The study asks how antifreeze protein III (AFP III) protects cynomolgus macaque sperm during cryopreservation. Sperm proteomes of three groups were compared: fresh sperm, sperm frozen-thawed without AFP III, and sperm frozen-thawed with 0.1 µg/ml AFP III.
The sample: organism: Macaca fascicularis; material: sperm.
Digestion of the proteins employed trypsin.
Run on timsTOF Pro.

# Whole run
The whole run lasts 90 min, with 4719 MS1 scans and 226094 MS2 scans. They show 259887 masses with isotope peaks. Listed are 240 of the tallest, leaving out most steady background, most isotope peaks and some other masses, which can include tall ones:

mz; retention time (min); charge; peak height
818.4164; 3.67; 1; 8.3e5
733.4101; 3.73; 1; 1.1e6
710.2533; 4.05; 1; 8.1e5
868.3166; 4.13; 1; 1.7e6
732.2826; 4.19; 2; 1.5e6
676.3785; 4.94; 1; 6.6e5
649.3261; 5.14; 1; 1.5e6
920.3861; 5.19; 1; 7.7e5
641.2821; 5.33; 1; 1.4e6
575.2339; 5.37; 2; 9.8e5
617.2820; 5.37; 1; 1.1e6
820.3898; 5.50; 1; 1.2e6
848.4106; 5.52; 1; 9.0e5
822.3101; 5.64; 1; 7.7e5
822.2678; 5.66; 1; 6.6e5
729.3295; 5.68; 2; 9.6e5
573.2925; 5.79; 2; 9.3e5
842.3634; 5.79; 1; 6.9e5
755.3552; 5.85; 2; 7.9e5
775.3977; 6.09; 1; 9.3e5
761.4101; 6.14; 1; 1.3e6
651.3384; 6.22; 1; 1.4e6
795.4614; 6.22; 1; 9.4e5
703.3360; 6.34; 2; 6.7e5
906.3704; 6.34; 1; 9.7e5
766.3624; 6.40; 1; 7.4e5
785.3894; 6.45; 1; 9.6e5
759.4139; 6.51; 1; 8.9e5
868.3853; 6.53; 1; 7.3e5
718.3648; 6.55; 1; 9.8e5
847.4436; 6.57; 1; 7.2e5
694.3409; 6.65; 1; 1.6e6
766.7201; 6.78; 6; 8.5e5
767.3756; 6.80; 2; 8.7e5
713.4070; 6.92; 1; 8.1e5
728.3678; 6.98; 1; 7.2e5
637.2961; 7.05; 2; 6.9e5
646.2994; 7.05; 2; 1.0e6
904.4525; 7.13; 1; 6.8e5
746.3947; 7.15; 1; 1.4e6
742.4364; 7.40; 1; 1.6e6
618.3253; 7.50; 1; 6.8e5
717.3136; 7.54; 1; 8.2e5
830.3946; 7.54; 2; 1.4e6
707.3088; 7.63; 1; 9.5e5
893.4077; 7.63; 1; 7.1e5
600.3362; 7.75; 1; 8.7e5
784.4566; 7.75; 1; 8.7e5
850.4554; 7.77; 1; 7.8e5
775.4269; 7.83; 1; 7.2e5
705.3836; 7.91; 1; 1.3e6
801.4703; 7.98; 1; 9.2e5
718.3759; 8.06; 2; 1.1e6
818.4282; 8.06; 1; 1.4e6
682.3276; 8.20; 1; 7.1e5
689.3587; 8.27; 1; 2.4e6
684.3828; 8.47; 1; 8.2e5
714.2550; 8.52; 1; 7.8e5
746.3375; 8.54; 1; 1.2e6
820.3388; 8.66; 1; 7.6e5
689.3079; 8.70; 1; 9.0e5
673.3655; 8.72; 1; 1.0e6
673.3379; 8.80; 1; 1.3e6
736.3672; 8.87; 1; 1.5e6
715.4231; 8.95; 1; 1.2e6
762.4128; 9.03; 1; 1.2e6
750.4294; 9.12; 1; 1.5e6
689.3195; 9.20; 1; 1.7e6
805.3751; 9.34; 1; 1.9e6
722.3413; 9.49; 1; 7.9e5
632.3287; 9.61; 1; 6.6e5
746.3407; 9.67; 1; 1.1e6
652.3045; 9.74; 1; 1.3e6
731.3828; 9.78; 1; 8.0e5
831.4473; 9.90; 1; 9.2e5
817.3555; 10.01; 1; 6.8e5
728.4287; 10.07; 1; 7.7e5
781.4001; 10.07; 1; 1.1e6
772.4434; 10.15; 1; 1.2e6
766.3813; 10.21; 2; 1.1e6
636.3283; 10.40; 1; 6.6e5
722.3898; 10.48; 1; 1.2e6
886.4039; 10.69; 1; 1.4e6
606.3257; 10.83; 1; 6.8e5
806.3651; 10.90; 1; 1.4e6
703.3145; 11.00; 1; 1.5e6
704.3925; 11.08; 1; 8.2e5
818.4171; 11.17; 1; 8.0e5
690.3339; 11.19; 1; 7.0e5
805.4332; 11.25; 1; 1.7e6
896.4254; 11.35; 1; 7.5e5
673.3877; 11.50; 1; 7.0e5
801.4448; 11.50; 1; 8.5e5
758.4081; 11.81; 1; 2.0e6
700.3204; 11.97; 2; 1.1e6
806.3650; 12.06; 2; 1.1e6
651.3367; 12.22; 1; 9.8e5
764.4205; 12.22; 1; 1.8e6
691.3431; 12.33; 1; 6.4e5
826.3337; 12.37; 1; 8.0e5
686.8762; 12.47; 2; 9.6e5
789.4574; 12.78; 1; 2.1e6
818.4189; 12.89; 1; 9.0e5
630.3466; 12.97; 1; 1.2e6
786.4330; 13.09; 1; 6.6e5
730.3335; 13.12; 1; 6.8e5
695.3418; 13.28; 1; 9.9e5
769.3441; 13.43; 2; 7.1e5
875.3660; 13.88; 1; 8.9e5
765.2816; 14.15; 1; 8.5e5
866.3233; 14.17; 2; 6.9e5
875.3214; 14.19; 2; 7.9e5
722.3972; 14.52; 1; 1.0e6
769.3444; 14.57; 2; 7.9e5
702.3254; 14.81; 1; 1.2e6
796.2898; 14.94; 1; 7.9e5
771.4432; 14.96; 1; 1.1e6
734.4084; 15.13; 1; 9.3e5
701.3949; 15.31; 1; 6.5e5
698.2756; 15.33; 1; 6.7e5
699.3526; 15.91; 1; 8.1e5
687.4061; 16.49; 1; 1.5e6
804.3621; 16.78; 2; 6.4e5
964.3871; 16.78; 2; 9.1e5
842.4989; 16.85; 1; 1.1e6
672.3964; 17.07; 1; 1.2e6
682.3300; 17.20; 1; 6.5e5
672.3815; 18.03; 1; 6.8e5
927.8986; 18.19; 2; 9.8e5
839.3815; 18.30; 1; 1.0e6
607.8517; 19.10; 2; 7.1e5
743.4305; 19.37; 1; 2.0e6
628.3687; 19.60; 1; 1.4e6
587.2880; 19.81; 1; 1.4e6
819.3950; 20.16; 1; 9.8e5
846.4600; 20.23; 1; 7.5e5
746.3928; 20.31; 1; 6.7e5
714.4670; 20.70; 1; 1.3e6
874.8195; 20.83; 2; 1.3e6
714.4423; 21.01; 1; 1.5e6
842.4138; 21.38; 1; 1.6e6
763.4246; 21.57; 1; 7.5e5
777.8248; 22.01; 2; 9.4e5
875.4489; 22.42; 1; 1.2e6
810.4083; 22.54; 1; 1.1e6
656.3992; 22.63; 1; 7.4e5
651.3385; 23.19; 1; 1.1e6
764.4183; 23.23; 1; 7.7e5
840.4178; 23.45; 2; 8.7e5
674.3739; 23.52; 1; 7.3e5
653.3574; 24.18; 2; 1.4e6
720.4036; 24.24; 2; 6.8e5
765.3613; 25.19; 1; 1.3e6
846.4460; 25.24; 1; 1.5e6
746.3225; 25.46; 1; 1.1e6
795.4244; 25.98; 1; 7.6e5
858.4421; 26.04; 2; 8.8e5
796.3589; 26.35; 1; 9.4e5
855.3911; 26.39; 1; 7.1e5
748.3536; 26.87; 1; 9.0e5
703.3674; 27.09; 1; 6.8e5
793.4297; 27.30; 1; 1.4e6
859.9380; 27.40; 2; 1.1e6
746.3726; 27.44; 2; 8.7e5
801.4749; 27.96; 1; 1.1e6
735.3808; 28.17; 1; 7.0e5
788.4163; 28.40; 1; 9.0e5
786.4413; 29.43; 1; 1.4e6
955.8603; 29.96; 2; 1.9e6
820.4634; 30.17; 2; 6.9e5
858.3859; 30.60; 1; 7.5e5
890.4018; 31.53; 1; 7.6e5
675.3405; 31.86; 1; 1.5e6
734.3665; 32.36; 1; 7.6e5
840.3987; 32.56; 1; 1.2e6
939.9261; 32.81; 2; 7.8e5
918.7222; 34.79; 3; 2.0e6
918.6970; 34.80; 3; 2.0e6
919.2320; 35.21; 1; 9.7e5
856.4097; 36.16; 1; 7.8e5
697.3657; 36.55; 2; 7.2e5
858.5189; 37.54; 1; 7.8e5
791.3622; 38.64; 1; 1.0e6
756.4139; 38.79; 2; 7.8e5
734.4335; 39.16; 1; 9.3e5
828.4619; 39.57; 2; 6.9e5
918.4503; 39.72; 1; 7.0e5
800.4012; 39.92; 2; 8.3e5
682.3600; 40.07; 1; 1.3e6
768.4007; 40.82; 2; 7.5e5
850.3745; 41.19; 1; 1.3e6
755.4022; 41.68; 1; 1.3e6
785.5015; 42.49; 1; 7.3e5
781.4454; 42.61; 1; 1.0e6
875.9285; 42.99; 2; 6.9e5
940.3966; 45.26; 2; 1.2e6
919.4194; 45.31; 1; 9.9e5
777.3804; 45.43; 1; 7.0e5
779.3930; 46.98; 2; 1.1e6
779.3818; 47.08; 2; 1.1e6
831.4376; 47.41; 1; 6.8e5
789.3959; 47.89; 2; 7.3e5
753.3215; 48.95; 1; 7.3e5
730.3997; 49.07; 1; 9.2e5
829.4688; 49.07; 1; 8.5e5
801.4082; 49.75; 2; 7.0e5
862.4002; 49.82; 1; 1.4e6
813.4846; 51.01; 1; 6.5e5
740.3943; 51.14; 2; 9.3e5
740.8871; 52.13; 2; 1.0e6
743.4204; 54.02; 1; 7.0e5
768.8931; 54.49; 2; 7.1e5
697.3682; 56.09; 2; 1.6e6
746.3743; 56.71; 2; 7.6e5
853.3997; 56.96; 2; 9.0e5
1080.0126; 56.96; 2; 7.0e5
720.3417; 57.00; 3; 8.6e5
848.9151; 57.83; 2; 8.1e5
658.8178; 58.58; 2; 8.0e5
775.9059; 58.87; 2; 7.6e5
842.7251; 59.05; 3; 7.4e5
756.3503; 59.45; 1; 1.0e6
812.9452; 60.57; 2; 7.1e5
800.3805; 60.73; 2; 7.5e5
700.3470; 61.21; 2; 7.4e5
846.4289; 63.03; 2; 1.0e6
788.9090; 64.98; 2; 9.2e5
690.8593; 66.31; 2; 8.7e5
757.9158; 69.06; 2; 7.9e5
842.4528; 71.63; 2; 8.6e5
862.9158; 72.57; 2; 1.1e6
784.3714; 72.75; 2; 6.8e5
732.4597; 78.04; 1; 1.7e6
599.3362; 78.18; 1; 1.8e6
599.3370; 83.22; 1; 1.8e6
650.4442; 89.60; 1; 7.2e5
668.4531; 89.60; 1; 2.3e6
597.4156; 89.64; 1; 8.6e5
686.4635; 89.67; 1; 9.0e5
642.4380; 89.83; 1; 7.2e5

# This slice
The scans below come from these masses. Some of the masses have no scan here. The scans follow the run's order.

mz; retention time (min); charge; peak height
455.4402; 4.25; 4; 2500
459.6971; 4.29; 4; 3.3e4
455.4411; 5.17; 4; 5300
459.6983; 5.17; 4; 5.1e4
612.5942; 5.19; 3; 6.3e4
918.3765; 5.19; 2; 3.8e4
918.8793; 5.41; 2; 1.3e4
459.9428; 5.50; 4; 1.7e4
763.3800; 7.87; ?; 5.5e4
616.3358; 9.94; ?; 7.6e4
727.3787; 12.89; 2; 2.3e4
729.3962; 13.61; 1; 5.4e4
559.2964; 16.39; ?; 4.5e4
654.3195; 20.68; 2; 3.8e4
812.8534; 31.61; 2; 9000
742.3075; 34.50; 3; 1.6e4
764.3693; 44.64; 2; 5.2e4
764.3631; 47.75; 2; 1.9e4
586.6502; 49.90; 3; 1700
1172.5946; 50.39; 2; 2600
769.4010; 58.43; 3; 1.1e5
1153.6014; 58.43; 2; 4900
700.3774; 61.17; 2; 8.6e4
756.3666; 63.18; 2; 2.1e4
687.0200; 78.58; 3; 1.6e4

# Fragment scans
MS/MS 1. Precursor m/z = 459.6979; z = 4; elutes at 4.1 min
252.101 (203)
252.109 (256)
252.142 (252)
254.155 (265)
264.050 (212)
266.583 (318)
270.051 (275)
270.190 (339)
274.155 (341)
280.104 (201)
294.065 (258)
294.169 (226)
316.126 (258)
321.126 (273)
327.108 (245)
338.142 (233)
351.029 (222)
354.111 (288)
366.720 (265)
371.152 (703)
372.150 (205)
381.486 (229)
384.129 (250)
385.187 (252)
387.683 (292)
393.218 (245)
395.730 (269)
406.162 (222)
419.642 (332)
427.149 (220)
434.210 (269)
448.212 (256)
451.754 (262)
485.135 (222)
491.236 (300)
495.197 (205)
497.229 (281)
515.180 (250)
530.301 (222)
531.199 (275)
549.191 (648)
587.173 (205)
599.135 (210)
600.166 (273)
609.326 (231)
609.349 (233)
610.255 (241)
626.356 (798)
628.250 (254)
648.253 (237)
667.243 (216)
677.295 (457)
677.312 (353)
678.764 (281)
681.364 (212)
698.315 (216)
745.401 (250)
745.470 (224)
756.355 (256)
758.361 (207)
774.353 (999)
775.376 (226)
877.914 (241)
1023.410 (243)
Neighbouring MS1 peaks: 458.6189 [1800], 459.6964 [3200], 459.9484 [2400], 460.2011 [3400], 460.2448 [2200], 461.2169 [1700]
Putative peptide: HNHC[+57.0215]C[+57.0215]QPKPPC[+57.0215]C[+57.0215]IK
Reliability: strong, 90%
Fragment assignments: 252.109 -> b2+, 266.583 -> b4-NH3++, 371.152 -> b3-H2O+, 387.683 -> y6++, 549.191 -> b4+, 677.312 -> y5+, 774.353 -> y6+

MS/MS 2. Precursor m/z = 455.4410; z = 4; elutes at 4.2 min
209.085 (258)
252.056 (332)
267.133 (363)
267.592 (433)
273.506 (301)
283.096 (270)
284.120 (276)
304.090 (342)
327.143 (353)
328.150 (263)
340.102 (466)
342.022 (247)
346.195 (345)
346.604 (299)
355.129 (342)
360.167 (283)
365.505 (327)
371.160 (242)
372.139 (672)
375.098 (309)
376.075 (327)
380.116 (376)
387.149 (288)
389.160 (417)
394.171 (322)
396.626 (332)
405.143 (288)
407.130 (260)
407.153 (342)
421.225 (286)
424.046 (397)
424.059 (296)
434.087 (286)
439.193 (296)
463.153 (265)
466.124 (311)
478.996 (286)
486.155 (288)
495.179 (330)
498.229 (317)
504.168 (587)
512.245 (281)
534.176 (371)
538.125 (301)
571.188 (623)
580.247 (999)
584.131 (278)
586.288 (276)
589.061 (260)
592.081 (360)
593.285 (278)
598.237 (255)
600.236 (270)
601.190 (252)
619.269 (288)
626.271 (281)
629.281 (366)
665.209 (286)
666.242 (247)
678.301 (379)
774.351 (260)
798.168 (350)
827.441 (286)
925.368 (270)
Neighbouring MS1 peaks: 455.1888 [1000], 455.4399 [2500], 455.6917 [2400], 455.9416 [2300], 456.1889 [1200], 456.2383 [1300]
Putative peptide: unassigned

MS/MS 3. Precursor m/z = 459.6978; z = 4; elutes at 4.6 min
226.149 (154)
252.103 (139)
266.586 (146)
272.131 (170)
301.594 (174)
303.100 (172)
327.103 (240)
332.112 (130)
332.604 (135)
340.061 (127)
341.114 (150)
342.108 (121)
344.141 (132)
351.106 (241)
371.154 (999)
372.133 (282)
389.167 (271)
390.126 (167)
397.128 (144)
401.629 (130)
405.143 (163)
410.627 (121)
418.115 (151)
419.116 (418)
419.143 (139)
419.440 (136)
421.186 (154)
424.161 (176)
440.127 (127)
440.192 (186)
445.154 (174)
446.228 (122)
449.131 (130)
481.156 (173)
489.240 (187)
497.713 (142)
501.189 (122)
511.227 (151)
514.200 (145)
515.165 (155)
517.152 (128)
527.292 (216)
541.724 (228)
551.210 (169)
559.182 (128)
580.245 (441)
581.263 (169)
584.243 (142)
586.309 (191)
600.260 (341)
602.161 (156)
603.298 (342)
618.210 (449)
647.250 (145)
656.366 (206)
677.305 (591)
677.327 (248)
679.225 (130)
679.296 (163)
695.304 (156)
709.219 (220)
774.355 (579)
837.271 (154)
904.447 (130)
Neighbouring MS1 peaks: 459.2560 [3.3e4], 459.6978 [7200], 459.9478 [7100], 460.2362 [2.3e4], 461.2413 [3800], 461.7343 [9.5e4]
Same precursor as scan 1. Recurring here: scan 1's b2+, y5+ and y6+.
Putative peptide: HNHC[+57.0215]C[+57.0215]QPKPPC[+57.0215]C[+57.0215]IK
Reliability: strong, 90%
Fragment assignments: 252.103 -> b2+, 266.586 -> b4-NH3++, 371.154 -> b3-H2O+, 372.133 -> b3-NH3+, 389.167 -> b3+, 410.627 -> b6-NH3++, 418.115 -> internal PC[+57.0215]C[+57.0215], 419.143 -> b6++, 580.245 -> b9++, 677.305 -> y5+, 709.219 -> b5+, 774.355 -> y6+, 837.271 -> b6+

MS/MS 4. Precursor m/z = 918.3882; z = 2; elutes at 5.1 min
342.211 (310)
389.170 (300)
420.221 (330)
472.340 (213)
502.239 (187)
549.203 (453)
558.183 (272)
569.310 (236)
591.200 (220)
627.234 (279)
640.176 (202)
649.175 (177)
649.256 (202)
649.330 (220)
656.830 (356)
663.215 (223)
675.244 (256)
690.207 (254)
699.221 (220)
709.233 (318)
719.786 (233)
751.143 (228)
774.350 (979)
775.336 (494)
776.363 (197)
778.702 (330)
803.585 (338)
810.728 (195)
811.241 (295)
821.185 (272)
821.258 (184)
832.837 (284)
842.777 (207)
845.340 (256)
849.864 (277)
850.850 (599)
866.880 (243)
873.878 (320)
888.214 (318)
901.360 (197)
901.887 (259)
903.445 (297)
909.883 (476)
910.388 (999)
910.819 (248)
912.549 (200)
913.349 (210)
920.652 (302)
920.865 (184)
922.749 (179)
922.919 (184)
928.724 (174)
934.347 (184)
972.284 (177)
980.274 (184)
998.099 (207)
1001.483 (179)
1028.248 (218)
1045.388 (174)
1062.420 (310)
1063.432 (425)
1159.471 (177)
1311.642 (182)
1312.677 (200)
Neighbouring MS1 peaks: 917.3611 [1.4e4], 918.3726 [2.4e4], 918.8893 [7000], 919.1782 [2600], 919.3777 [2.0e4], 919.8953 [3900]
Same neutral mass as scan 3, in a different charge state. The peaks in common include that scan's b3+, b5+ and y6+.
Putative peptide: HNHC[+57.0215]C[+57.0215]QPKPPC[+57.0215]C[+57.0215]IK
Reliability: very strong, 98%
Fragment assignments: 389.170 -> b3+, 420.221 -> y3+, 549.203 -> b4+, 709.233 -> b5+, 774.350 -> y6+, 845.340 -> b13++, 849.864 -> y13++, 909.883 -> precursor-NH3++, 910.388 -> precursor-NH3++ 13C, 934.347 -> b7+, 1045.388 -> b8-NH3+, 1062.420 -> b8+, 1159.471 -> b9+

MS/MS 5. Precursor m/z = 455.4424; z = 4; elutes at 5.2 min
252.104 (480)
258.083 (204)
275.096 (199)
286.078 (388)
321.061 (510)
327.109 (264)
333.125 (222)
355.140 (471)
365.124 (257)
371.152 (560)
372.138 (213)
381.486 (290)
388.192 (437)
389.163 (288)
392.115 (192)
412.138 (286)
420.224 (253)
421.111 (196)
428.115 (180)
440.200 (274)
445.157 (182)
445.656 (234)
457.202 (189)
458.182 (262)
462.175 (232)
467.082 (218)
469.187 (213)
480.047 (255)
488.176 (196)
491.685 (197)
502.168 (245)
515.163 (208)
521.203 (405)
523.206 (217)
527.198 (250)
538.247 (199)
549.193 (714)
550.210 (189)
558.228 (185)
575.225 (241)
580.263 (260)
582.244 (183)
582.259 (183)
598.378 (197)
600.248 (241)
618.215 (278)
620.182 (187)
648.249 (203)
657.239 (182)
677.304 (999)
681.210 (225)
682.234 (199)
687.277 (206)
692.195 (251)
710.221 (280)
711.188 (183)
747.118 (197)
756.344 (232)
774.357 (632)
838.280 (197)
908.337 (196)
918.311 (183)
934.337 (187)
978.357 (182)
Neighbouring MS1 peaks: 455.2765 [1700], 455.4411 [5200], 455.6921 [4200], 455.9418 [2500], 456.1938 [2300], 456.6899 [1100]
Relative to scan 4, this peptide measures about 17.02 Da lighter. Shared peaks include that scan's b3+, b4+, y3+ and y6+.
Putative peptide: HNHC[+57.0215]C[+57.0215]Q[-17.0265]PKPPC[+57.0215]C[+57.0215]IK
Reliability: moderate, 65%
Also possible: another sequence or form, very weak, 35%
Fragment assignments: 252.104 -> b2+, 275.096 -> b4++, 355.140 -> internal PPC[+57.0215], 371.152 -> b3-H2O+, 372.138 -> b3-NH3+, 381.486 -> b9+++, 389.163 -> b3+, 412.138 -> internal NHC[+57.0215], 420.224 -> y3+, 521.203 -> a4+, 523.206 -> b8++, 549.193 -> b4+, 558.228 -> b13+++, 580.263 -> y4+, 677.304 -> y5+, 692.195 -> b5-NH3+, 774.357 -> y6+

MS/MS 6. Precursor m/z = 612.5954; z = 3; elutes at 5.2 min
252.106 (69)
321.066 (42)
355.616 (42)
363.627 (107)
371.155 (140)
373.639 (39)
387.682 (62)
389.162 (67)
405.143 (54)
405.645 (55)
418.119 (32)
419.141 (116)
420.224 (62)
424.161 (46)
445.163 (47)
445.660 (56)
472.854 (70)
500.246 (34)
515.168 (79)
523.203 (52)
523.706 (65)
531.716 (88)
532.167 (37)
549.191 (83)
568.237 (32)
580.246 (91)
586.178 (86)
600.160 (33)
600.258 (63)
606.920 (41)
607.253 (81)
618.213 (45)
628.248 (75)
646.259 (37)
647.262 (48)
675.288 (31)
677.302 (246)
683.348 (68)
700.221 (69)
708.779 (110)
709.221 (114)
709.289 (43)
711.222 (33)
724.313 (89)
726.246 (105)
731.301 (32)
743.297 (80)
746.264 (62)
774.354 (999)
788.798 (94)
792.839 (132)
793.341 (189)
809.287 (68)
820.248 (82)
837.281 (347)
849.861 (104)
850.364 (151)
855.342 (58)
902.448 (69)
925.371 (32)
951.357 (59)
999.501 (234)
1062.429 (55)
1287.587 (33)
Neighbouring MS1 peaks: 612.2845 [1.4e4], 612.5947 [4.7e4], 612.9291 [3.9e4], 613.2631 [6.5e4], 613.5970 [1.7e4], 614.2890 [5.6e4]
The same neutral mass as scan 1, at another charge. Recurring here: that scan's b2+, b4+, y5+, y6+ and y6++.
Putative peptide: HNHC[+57.0215]C[+57.0215]QPKPPC[+57.0215]C[+57.0215]IK
Reliability: very strong, 99%
Fragment assignments: 252.106 -> b2+, 321.066 -> internal C[+57.0215]C[+57.0215], 371.155 -> b3-H2O+, 387.682 -> y6++, 389.162 -> b3+, 418.119 -> internal PC[+57.0215]C[+57.0215], 419.141 -> b6++, 420.224 -> y3+, 500.246 -> y8++, 515.168 -> internal PPC[+57.0215]C[+57.0215], 523.203 -> b8-NH3++, 523.706 -> b8-NH3++ 13C, 531.716 -> b8++, 532.167 -> b4-NH3+, 549.191 -> b4+, 580.246 -> b9++, 586.178 -> internal HC[+57.0215]C[+57.0215]Q, 606.920 -> precursor-NH3+++, 607.253 -> precursor-NH3+++ 13C, 628.248 -> internal PPC[+57.0215]C[+57.0215]I, 677.302 -> y5+, 708.779 -> b11++, 709.221 -> b5+, 724.313 -> y11++, 774.354 -> y6+, 788.798 -> b12++, 792.839 -> y12++, 793.341 -> y12++ 13C, 809.287 -> a6+, 820.248 -> b6-NH3+, 837.281 -> b6+, 849.861 -> y13++, 850.364 -> y13++ 13C, 902.448 -> y7+, 999.501 -> y8+, 1062.429 -> b8+, 1287.587 -> y10+

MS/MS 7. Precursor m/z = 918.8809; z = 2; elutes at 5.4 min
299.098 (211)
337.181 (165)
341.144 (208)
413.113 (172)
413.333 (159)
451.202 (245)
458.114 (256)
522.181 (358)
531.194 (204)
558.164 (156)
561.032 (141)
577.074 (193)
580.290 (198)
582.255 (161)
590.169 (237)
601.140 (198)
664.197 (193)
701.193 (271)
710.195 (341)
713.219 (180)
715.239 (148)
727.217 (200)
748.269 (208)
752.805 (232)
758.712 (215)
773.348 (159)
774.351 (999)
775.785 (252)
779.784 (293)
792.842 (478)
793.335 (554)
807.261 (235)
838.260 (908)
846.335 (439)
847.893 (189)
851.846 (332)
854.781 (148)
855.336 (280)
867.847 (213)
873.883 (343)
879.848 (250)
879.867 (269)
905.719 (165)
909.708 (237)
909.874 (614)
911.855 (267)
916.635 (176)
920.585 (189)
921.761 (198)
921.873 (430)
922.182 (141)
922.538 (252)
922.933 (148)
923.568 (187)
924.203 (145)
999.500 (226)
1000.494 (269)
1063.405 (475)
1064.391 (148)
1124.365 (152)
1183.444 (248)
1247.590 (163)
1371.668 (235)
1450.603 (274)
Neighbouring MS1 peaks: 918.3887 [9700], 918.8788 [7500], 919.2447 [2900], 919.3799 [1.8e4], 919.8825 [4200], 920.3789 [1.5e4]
Putative peptide: no reliable match

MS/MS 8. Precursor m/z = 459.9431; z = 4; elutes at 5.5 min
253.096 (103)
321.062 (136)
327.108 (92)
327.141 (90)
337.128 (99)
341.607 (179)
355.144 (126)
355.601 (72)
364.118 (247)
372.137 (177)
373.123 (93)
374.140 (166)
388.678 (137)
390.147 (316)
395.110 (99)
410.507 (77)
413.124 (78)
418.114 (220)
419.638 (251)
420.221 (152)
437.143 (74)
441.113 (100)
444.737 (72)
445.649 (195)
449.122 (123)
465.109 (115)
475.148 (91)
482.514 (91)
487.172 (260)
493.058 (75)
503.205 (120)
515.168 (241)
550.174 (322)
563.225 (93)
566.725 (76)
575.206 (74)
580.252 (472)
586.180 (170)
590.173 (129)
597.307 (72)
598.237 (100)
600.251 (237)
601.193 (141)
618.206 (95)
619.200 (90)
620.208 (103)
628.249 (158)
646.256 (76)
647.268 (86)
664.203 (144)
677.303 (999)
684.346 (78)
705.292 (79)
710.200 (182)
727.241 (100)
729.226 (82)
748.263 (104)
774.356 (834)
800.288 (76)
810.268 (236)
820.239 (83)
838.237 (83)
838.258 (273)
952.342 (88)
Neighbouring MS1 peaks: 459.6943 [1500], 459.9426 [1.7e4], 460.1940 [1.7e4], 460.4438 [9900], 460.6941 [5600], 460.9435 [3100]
Against scan 6, the neutral mass is about 0.98 Da heavier. Shared peaks include that scan's y3+, y5+ and y6+. Moved by the same mass, divided by the ion's charge: that scan's b3+ to 390.147, b4+ to 550.174, b5+ to 710.200, b6+ to 838.258, b6++ to 419.638.
Putative peptide: HN[+0.9840]HC[+57.0215]C[+57.0215]QPKPPC[+57.0215]C[+57.0215]IK
Reliability: very strong, 98%
Fragment assignments: 253.096 -> b2+, 321.062 -> internal C[+57.0215]C[+57.0215], 355.144 -> b8+++, 355.601 -> b5++, 372.137 -> b3-H2O+, 373.123 -> b3-NH3+, 390.147 -> b3+, 418.114 -> internal PC[+57.0215]C[+57.0215], 419.638 -> b6++, 420.221 -> y3+, 449.122 -> internal C[+57.0215]C[+57.0215]Q, 515.168 -> internal PPC[+57.0215]C[+57.0215], 550.174 -> b4+, 563.225 -> y4-NH3+, 580.252 -> y4+, 586.180 -> internal HC[+57.0215]C[+57.0215]Q, 628.249 -> internal PPC[+57.0215]C[+57.0215]I, 677.303 -> y5+, 710.200 -> b5+, 774.356 -> y6+, 810.268 -> a6+, 820.239 -> b6-H2O+, 838.258 -> b6+

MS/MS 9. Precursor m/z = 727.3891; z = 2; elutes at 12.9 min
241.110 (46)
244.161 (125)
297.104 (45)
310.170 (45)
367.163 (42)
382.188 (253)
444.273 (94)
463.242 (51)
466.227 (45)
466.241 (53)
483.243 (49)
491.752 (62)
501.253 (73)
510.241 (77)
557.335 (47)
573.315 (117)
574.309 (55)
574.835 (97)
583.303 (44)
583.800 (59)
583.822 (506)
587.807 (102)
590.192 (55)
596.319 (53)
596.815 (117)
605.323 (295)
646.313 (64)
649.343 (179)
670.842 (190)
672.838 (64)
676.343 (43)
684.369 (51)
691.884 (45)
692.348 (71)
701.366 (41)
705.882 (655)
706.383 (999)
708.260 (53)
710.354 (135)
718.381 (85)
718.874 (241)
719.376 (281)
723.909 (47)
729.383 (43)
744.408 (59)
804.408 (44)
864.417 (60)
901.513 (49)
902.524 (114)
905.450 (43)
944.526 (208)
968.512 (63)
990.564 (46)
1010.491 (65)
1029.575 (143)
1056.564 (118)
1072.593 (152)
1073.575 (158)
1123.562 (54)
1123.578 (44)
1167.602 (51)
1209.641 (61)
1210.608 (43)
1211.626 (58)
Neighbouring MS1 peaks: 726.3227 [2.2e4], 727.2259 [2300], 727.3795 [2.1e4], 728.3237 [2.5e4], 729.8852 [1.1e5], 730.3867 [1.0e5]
Putative peptide: IMHQTVK[+43.0058]ELSPK
Reliability: strong, 90%
Fragment assignments: 244.161 -> y2+, 382.188 -> b3+, 444.273 -> y4+, 510.241 -> b4+, 573.315 -> y5+, 596.319 -> y10-H2O++, 596.815 -> y10-NH3++, 605.323 -> y10++, 670.842 -> y11++, 692.348 -> b6-H2O+, 710.354 -> b6+, 718.381 -> precursor-H2O++, 718.874 -> precursor-NH3++, 719.376 -> precursor-NH3++ 13C, 744.408 -> y6+, 864.417 -> b7-NH3+, 944.526 -> y8+, 1010.491 -> b8+, 1072.593 -> y9+, 1123.578 -> b9+, 1209.641 -> y10+, 1210.608 -> b10+

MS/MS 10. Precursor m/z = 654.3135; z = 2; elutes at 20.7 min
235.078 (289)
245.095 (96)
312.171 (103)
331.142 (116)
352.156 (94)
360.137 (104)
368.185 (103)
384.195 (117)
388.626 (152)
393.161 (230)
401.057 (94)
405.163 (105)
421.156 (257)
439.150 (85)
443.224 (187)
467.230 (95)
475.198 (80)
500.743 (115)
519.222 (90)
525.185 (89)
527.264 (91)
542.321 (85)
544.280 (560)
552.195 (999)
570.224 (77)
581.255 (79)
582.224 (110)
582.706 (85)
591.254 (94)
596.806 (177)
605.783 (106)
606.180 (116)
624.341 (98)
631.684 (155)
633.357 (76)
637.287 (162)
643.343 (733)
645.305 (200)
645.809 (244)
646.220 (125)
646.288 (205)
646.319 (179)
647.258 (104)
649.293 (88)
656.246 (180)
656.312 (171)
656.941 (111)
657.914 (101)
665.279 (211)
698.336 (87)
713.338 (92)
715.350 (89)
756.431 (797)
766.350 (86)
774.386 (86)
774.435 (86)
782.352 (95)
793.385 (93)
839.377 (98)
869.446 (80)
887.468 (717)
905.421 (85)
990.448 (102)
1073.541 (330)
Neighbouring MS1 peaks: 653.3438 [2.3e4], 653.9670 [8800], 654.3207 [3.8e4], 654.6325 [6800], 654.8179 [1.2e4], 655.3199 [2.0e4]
Putative peptide: N[-17.0265]HWMLVTGNPR
Reliability: moderate, 75%
Also possible: another sequence or form, very weak, 25%
Fragment assignments: 235.078 -> b2+, 393.161 -> a3+, 421.156 -> b3+, 443.224 -> y4+, 544.280 -> y5+, 552.195 -> b4+, 596.806 -> y10-H2O++, 637.287 -> a5+, 643.343 -> y6+, 645.305 -> precursor-H2O++, 645.809 -> precursor-NH3++, 647.258 -> b5-H2O+, 665.279 -> b5+, 756.431 -> y7+, 869.446 -> y8-H2O+, 887.468 -> y8+, 1073.541 -> y9+

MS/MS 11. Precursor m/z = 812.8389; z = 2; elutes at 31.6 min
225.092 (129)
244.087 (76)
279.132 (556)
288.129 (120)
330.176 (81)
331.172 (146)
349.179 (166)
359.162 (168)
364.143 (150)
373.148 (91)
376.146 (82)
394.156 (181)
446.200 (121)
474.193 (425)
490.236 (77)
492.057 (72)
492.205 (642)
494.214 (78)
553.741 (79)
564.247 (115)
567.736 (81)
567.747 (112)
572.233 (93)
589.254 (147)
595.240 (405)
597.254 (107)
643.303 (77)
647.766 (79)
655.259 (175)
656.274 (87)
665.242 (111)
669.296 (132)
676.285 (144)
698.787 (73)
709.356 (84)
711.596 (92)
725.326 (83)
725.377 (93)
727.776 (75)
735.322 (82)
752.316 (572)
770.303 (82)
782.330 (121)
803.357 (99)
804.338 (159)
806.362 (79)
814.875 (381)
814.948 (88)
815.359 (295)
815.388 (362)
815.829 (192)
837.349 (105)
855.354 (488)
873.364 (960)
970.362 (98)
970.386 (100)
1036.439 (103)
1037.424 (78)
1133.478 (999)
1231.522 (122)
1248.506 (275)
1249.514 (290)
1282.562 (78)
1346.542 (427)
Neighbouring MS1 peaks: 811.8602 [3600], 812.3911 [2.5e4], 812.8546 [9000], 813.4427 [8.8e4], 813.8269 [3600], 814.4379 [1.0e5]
Putative peptide: AGTFDPYPSHSADPY
Reliability: strong, 90%
Fragment assignments: 279.132 -> y2+, 359.162 -> b4-H2O+, 376.146 -> y3-H2O+, 394.156 -> y3+, 474.193 -> b5-H2O+, 492.205 -> b5+, 589.254 -> b6+, 595.240 -> internal PSHSAD, 669.296 -> internal PYPSHS, 752.316 -> b7+, 804.338 -> precursor-NH3++, 855.354 -> y8-H2O+, 873.364 -> y8+, 1036.439 -> y9+, 1133.478 -> y10+, 1231.522 -> b12+, 1248.506 -> y11+, 1249.514 -> y11+ 13C, 1346.542 -> b13+

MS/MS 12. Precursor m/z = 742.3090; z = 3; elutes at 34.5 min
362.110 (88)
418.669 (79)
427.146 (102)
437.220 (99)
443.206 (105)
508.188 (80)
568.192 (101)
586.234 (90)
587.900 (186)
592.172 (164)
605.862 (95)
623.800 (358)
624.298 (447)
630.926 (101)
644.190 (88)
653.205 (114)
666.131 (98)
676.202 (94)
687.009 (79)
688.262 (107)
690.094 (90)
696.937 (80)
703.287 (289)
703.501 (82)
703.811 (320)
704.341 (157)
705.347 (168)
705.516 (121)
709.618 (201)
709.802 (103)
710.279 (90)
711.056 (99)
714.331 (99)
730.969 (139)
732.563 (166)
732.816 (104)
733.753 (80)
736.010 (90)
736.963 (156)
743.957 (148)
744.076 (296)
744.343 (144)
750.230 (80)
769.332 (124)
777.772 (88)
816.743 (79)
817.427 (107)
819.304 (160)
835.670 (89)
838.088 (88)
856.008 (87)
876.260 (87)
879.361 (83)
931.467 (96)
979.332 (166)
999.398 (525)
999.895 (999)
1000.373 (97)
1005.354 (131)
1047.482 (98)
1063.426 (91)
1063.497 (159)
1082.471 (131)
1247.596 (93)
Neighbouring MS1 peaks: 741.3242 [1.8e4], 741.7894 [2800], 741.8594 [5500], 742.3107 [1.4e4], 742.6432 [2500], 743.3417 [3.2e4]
Putative peptide: VQGC[+57.0215]ENMC[+57.0215]PSMNLFSHGTR
Reliability: strong, 90%
Fragment assignments: 623.800 -> y11++, 624.298 -> y11++ 13C, 688.262 -> b6+, 703.811 -> y12++, 704.341 -> y6+, 769.332 -> y13++, 817.427 -> y7+, 819.304 -> b7+, 931.467 -> y8+, 979.332 -> b8+, 999.398 -> y17++, 999.895 -> y17++ 13C, 1063.426 -> y18++

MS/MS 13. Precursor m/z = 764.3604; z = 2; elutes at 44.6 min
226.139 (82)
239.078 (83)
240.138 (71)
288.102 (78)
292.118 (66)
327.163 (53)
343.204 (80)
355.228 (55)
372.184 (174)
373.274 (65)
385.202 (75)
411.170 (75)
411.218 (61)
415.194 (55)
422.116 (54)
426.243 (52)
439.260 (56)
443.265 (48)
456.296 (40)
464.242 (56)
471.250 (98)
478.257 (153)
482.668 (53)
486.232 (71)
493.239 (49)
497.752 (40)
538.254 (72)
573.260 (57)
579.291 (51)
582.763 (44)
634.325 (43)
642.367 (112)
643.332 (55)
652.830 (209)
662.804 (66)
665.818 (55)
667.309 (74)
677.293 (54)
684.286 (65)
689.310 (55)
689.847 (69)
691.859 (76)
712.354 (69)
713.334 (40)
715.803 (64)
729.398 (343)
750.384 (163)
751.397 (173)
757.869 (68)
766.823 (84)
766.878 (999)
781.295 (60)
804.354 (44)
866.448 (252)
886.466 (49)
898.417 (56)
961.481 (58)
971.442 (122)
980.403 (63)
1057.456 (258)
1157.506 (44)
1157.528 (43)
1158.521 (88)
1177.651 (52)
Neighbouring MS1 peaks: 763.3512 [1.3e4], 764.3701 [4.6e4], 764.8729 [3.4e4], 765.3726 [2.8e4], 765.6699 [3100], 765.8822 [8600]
Putative peptide: ANSVVSDMM[+15.9949]VSIMK
Reliability: very weak, 15%
Also possible: ANSVVSDMMVSIM[+15.9949]K, very weak, 10%; another sequence or form, moderate, 75%
Fragment assignments (best match): 372.184 -> b4+, 443.265 -> a5+, 471.250 -> b5+, 804.354 -> b8+, 1057.456 -> y9+

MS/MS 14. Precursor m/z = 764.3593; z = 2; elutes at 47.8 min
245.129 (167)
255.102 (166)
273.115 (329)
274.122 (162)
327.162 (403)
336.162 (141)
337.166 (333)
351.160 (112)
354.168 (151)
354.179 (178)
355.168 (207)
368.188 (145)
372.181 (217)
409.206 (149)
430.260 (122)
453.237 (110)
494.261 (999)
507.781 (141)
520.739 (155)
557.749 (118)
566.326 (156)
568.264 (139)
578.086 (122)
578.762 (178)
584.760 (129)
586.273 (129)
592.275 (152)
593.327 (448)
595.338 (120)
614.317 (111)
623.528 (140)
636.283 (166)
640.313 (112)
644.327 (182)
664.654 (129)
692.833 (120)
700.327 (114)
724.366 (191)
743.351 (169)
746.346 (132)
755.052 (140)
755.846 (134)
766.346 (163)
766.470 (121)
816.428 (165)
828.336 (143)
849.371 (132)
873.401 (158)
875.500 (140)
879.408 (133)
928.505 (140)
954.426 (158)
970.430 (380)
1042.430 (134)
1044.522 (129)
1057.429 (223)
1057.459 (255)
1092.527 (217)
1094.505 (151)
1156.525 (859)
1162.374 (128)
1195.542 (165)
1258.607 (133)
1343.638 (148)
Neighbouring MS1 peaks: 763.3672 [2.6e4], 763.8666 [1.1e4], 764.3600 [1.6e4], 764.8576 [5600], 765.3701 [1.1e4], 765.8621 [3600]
Putative peptide: ANSVVSDMMVSIM[+15.9949]K
Reliability: very strong, 99%
Fragment assignments: 255.102 -> b3-H2O+, 273.115 -> b3+, 354.179 -> b4-H2O+, 372.181 -> b4+, 430.260 -> y4-CH4SO+, 453.237 -> b5-H2O+, 494.261 -> y4+, 578.762 -> y10++, 593.327 -> y5+, 724.366 -> y6+, 755.846 -> precursor-NH3++, 970.430 -> y8+, 1057.459 -> y9+, 1092.527 -> y10-CH4SO+, 1156.525 -> y10+

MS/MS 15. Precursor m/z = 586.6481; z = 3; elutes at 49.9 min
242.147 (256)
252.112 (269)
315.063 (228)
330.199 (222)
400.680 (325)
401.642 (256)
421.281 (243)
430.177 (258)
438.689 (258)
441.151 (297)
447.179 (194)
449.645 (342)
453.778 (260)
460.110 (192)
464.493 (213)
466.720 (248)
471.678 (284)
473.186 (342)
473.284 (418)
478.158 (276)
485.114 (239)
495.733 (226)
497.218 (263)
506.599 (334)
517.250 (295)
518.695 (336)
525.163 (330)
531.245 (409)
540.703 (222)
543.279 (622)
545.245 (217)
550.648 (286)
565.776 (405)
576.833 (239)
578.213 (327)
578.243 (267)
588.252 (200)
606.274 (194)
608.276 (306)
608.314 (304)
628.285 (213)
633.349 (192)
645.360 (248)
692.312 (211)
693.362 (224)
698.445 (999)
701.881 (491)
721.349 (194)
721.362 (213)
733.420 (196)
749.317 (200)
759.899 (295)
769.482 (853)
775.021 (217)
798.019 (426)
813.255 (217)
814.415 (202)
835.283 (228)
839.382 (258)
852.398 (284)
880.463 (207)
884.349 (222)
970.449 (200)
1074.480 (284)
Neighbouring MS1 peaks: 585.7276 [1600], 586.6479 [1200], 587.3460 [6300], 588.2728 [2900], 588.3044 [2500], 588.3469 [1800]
Putative peptide: IQNHDIMHAIISPLR
Reliability: very strong, 99%
Fragment assignments: 242.147 -> b2+, 453.778 -> y8++, 497.218 -> internal HDIM, 608.276 -> b5+, 633.349 -> y11++, 693.362 -> y12-NH3++, 698.445 -> y6+, 701.881 -> y12++, 721.362 -> b6+, 769.482 -> y7+, 814.415 -> y14-NH3++, 852.398 -> b7+

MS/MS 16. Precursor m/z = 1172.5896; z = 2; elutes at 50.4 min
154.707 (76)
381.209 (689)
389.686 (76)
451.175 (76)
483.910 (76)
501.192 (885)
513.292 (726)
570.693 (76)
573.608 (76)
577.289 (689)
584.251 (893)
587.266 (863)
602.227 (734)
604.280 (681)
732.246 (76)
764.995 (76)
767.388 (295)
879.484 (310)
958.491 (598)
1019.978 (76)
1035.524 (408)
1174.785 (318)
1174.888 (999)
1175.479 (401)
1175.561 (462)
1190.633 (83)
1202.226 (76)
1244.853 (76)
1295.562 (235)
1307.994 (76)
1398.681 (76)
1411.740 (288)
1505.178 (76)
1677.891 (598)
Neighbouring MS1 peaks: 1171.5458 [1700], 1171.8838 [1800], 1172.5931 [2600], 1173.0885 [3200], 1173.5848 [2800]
Putative peptide: no confident match

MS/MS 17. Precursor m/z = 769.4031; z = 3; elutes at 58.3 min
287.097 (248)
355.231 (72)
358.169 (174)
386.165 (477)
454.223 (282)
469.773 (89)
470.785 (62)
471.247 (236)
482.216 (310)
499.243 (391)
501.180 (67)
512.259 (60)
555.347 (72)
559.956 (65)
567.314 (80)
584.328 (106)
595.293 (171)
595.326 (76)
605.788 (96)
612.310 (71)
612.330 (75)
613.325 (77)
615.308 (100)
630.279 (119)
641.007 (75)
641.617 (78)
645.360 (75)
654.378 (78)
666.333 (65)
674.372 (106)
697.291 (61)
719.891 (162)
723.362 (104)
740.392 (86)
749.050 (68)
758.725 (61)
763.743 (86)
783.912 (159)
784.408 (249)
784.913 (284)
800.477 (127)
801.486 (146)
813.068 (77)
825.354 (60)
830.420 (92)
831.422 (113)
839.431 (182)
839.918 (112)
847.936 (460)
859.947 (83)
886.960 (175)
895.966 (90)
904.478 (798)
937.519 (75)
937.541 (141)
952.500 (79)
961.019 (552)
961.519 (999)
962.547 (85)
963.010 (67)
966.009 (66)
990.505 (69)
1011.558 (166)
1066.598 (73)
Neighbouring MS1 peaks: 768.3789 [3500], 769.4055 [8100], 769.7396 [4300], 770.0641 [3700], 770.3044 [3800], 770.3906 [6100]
Putative peptide: DGNVLLQEMQIQHPTASLIAK
Reliability: strong, 90%
Fragment assignments: 287.097 -> b3+, 355.231 -> internal LLQ, 358.169 -> a4+, 386.165 -> b4+, 482.216 -> b5-NH3+, 499.243 -> b5+, 595.293 -> b6-NH3+, 612.330 -> b6+, 645.360 -> y12-NH3++, 723.362 -> b7-NH3+, 740.392 -> b7+, 763.743 -> precursor-NH3+++, 783.912 -> y14++, 784.408 -> y14++ 13C, 784.913 -> y14++ 13C2, 800.477 -> y8+, 839.431 -> y15-NH3++, 847.936 -> y15++, 895.966 -> y16-NH3++, 904.478 -> y16++, 937.541 -> y9+, 952.500 -> y17-NH3++, 961.019 -> y17++, 961.519 -> y17++ 13C

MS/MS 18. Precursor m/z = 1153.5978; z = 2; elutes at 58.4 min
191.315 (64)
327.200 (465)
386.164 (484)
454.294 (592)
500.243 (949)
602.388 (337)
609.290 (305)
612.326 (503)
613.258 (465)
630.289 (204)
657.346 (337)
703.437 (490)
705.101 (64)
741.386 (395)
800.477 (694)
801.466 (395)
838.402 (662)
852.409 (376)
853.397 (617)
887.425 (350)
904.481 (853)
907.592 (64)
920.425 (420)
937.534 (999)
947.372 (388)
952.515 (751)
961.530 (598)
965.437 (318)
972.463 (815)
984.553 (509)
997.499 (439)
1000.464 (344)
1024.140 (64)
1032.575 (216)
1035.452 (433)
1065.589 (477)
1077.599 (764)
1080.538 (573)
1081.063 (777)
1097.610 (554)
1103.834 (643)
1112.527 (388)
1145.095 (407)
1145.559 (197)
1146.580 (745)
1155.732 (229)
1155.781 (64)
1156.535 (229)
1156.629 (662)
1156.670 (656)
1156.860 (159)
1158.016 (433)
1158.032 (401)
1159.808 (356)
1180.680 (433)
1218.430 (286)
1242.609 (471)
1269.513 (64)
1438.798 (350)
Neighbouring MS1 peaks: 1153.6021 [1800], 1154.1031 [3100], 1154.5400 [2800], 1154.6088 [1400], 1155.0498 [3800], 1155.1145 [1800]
The same neutral mass as scan 17, at another charge and at about the same time. Recurring here: that scan's b4+, b6+, y8+, y9+ and y16++.
Putative peptide: DGNVLLQEMQIQHPTASLIAK
Reliability: very strong, 99%
Fragment assignments: 327.200 -> internal NVL, 386.164 -> b4+, 454.294 -> internal VLLQ, 602.388 -> y6+, 612.326 -> b6+, 800.477 -> y8+, 852.409 -> b8-NH3+, 904.481 -> y16++, 937.534 -> y9+, 952.515 -> y17-NH3++, 972.463 -> a9+, 1000.464 -> b9+, 1065.589 -> y10+, 1080.538 -> b20++, 1145.095 -> precursor-NH3++

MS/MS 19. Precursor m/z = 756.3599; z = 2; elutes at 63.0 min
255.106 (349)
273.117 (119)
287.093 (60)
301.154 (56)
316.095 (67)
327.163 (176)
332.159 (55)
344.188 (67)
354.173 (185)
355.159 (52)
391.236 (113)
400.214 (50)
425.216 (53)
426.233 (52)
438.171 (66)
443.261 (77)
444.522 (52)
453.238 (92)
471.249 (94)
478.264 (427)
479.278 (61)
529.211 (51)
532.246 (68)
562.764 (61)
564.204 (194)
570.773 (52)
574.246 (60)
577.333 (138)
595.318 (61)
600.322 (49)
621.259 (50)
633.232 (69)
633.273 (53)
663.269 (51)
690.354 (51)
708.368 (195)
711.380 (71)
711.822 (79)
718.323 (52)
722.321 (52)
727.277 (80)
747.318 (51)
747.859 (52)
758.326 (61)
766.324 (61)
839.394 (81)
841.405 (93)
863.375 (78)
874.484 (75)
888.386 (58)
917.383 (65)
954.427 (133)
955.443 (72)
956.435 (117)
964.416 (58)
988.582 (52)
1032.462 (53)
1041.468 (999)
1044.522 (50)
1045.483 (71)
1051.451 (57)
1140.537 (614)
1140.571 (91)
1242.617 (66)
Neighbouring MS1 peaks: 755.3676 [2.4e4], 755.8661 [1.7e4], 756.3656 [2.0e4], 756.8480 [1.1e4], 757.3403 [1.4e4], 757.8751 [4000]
Compared with scan 14, this peptide measures about 16.00 Da lighter. Recurring here: scan 14's b3+. Shifted by that mass: that scan's y4+ to 478.264, y5+ to 577.333, y6+ to 708.368, y8+ to 954.427, y9+ to 1041.468.
Putative peptide: ANSVVSDMMVSIMK
Reliability: very strong, 99%
Fragment assignments: 255.106 -> b3-H2O+, 273.117 -> b3+, 332.159 -> internal SIM, 354.173 -> b4-H2O+, 355.159 -> b4-NH3+, 391.236 -> y3+, 400.214 -> internal NSVV, 443.261 -> a5+, 453.238 -> b5-H2O+, 471.249 -> b5+, 478.264 -> y4+, 570.773 -> y10++, 577.333 -> y5+, 690.354 -> y6-H2O+, 708.368 -> y6+, 917.383 -> b9-H2O+, 954.427 -> y8+, 1041.468 -> y9+, 1140.537 -> y10+

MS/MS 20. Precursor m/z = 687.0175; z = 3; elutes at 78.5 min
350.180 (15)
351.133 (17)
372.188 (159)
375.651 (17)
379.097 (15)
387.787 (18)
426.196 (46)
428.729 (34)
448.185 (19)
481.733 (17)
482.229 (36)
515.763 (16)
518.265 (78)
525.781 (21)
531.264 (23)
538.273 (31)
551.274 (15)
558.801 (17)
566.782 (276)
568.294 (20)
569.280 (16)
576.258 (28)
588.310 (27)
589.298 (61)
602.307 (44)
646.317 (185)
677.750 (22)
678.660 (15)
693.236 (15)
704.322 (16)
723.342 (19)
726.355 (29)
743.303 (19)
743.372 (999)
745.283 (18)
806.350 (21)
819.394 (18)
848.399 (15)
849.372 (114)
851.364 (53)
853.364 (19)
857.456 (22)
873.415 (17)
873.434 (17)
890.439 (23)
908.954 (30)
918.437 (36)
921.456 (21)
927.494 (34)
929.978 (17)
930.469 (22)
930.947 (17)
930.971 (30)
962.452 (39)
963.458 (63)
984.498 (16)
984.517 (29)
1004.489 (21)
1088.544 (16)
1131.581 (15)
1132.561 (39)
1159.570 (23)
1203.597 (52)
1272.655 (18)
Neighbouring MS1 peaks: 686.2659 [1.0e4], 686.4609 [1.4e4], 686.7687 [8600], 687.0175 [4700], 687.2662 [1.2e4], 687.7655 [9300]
Putative peptide: QATLEAEIAGESKSPAESIK
Reliability: weak, 40%
Also possible: FTSPLGPQRAGLREGSEEK, very weak, 5%; another sequence or form, weak, 55%
Fragment assignments (best match): 602.307 -> y12++, 743.372 -> b7+, 848.399 -> b17-NH3++, 927.494 -> b9+, 930.469 -> y18++, 930.971 -> y18++ 13C, 984.498 -> b10+

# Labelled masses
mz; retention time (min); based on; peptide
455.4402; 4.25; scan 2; unassigned
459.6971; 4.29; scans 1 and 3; HNHC[+57.0215]C[+57.0215]QPKPPC[+57.0215]C[+57.0215]IK
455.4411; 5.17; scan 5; HNHC[+57.0215]C[+57.0215]Q[-17.0265]PKPPC[+57.0215]C[+57.0215]IK (uncertain)
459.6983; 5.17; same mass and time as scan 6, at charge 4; HNHC[+57.0215]C[+57.0215]QPKPPC[+57.0215]C[+57.0215]IK
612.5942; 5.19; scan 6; HNHC[+57.0215]C[+57.0215]QPKPPC[+57.0215]C[+57.0215]IK
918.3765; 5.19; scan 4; HNHC[+57.0215]C[+57.0215]QPKPPC[+57.0215]C[+57.0215]IK
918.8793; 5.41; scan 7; unassigned
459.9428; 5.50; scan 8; HN[+0.9840]HC[+57.0215]C[+57.0215]QPKPPC[+57.0215]C[+57.0215]IK
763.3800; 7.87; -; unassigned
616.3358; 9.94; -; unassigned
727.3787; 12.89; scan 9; IMHQTVK[+43.0058]ELSPK
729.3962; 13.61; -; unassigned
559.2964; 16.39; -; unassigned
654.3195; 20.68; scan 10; N[-17.0265]HWMLVTGNPR (uncertain)
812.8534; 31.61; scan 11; AGTFDPYPSHSADPY
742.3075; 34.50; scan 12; VQGC[+57.0215]ENMC[+57.0215]PSMNLFSHGTR
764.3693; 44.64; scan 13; ANSVVSDMM[+15.9949]VSIMK (only a guess)
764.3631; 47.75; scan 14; ANSVVSDMMVSIM[+15.9949]K
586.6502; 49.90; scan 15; IQNHDIMHAIISPLR
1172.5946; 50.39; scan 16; unassigned
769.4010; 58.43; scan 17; DGNVLLQEMQIQHPTASLIAK
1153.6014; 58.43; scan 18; DGNVLLQEMQIQHPTASLIAK
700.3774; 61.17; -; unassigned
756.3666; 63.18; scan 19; ANSVVSDMMVSIMK
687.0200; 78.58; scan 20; QATLEAEIAGESKSPAESIK (only a guess)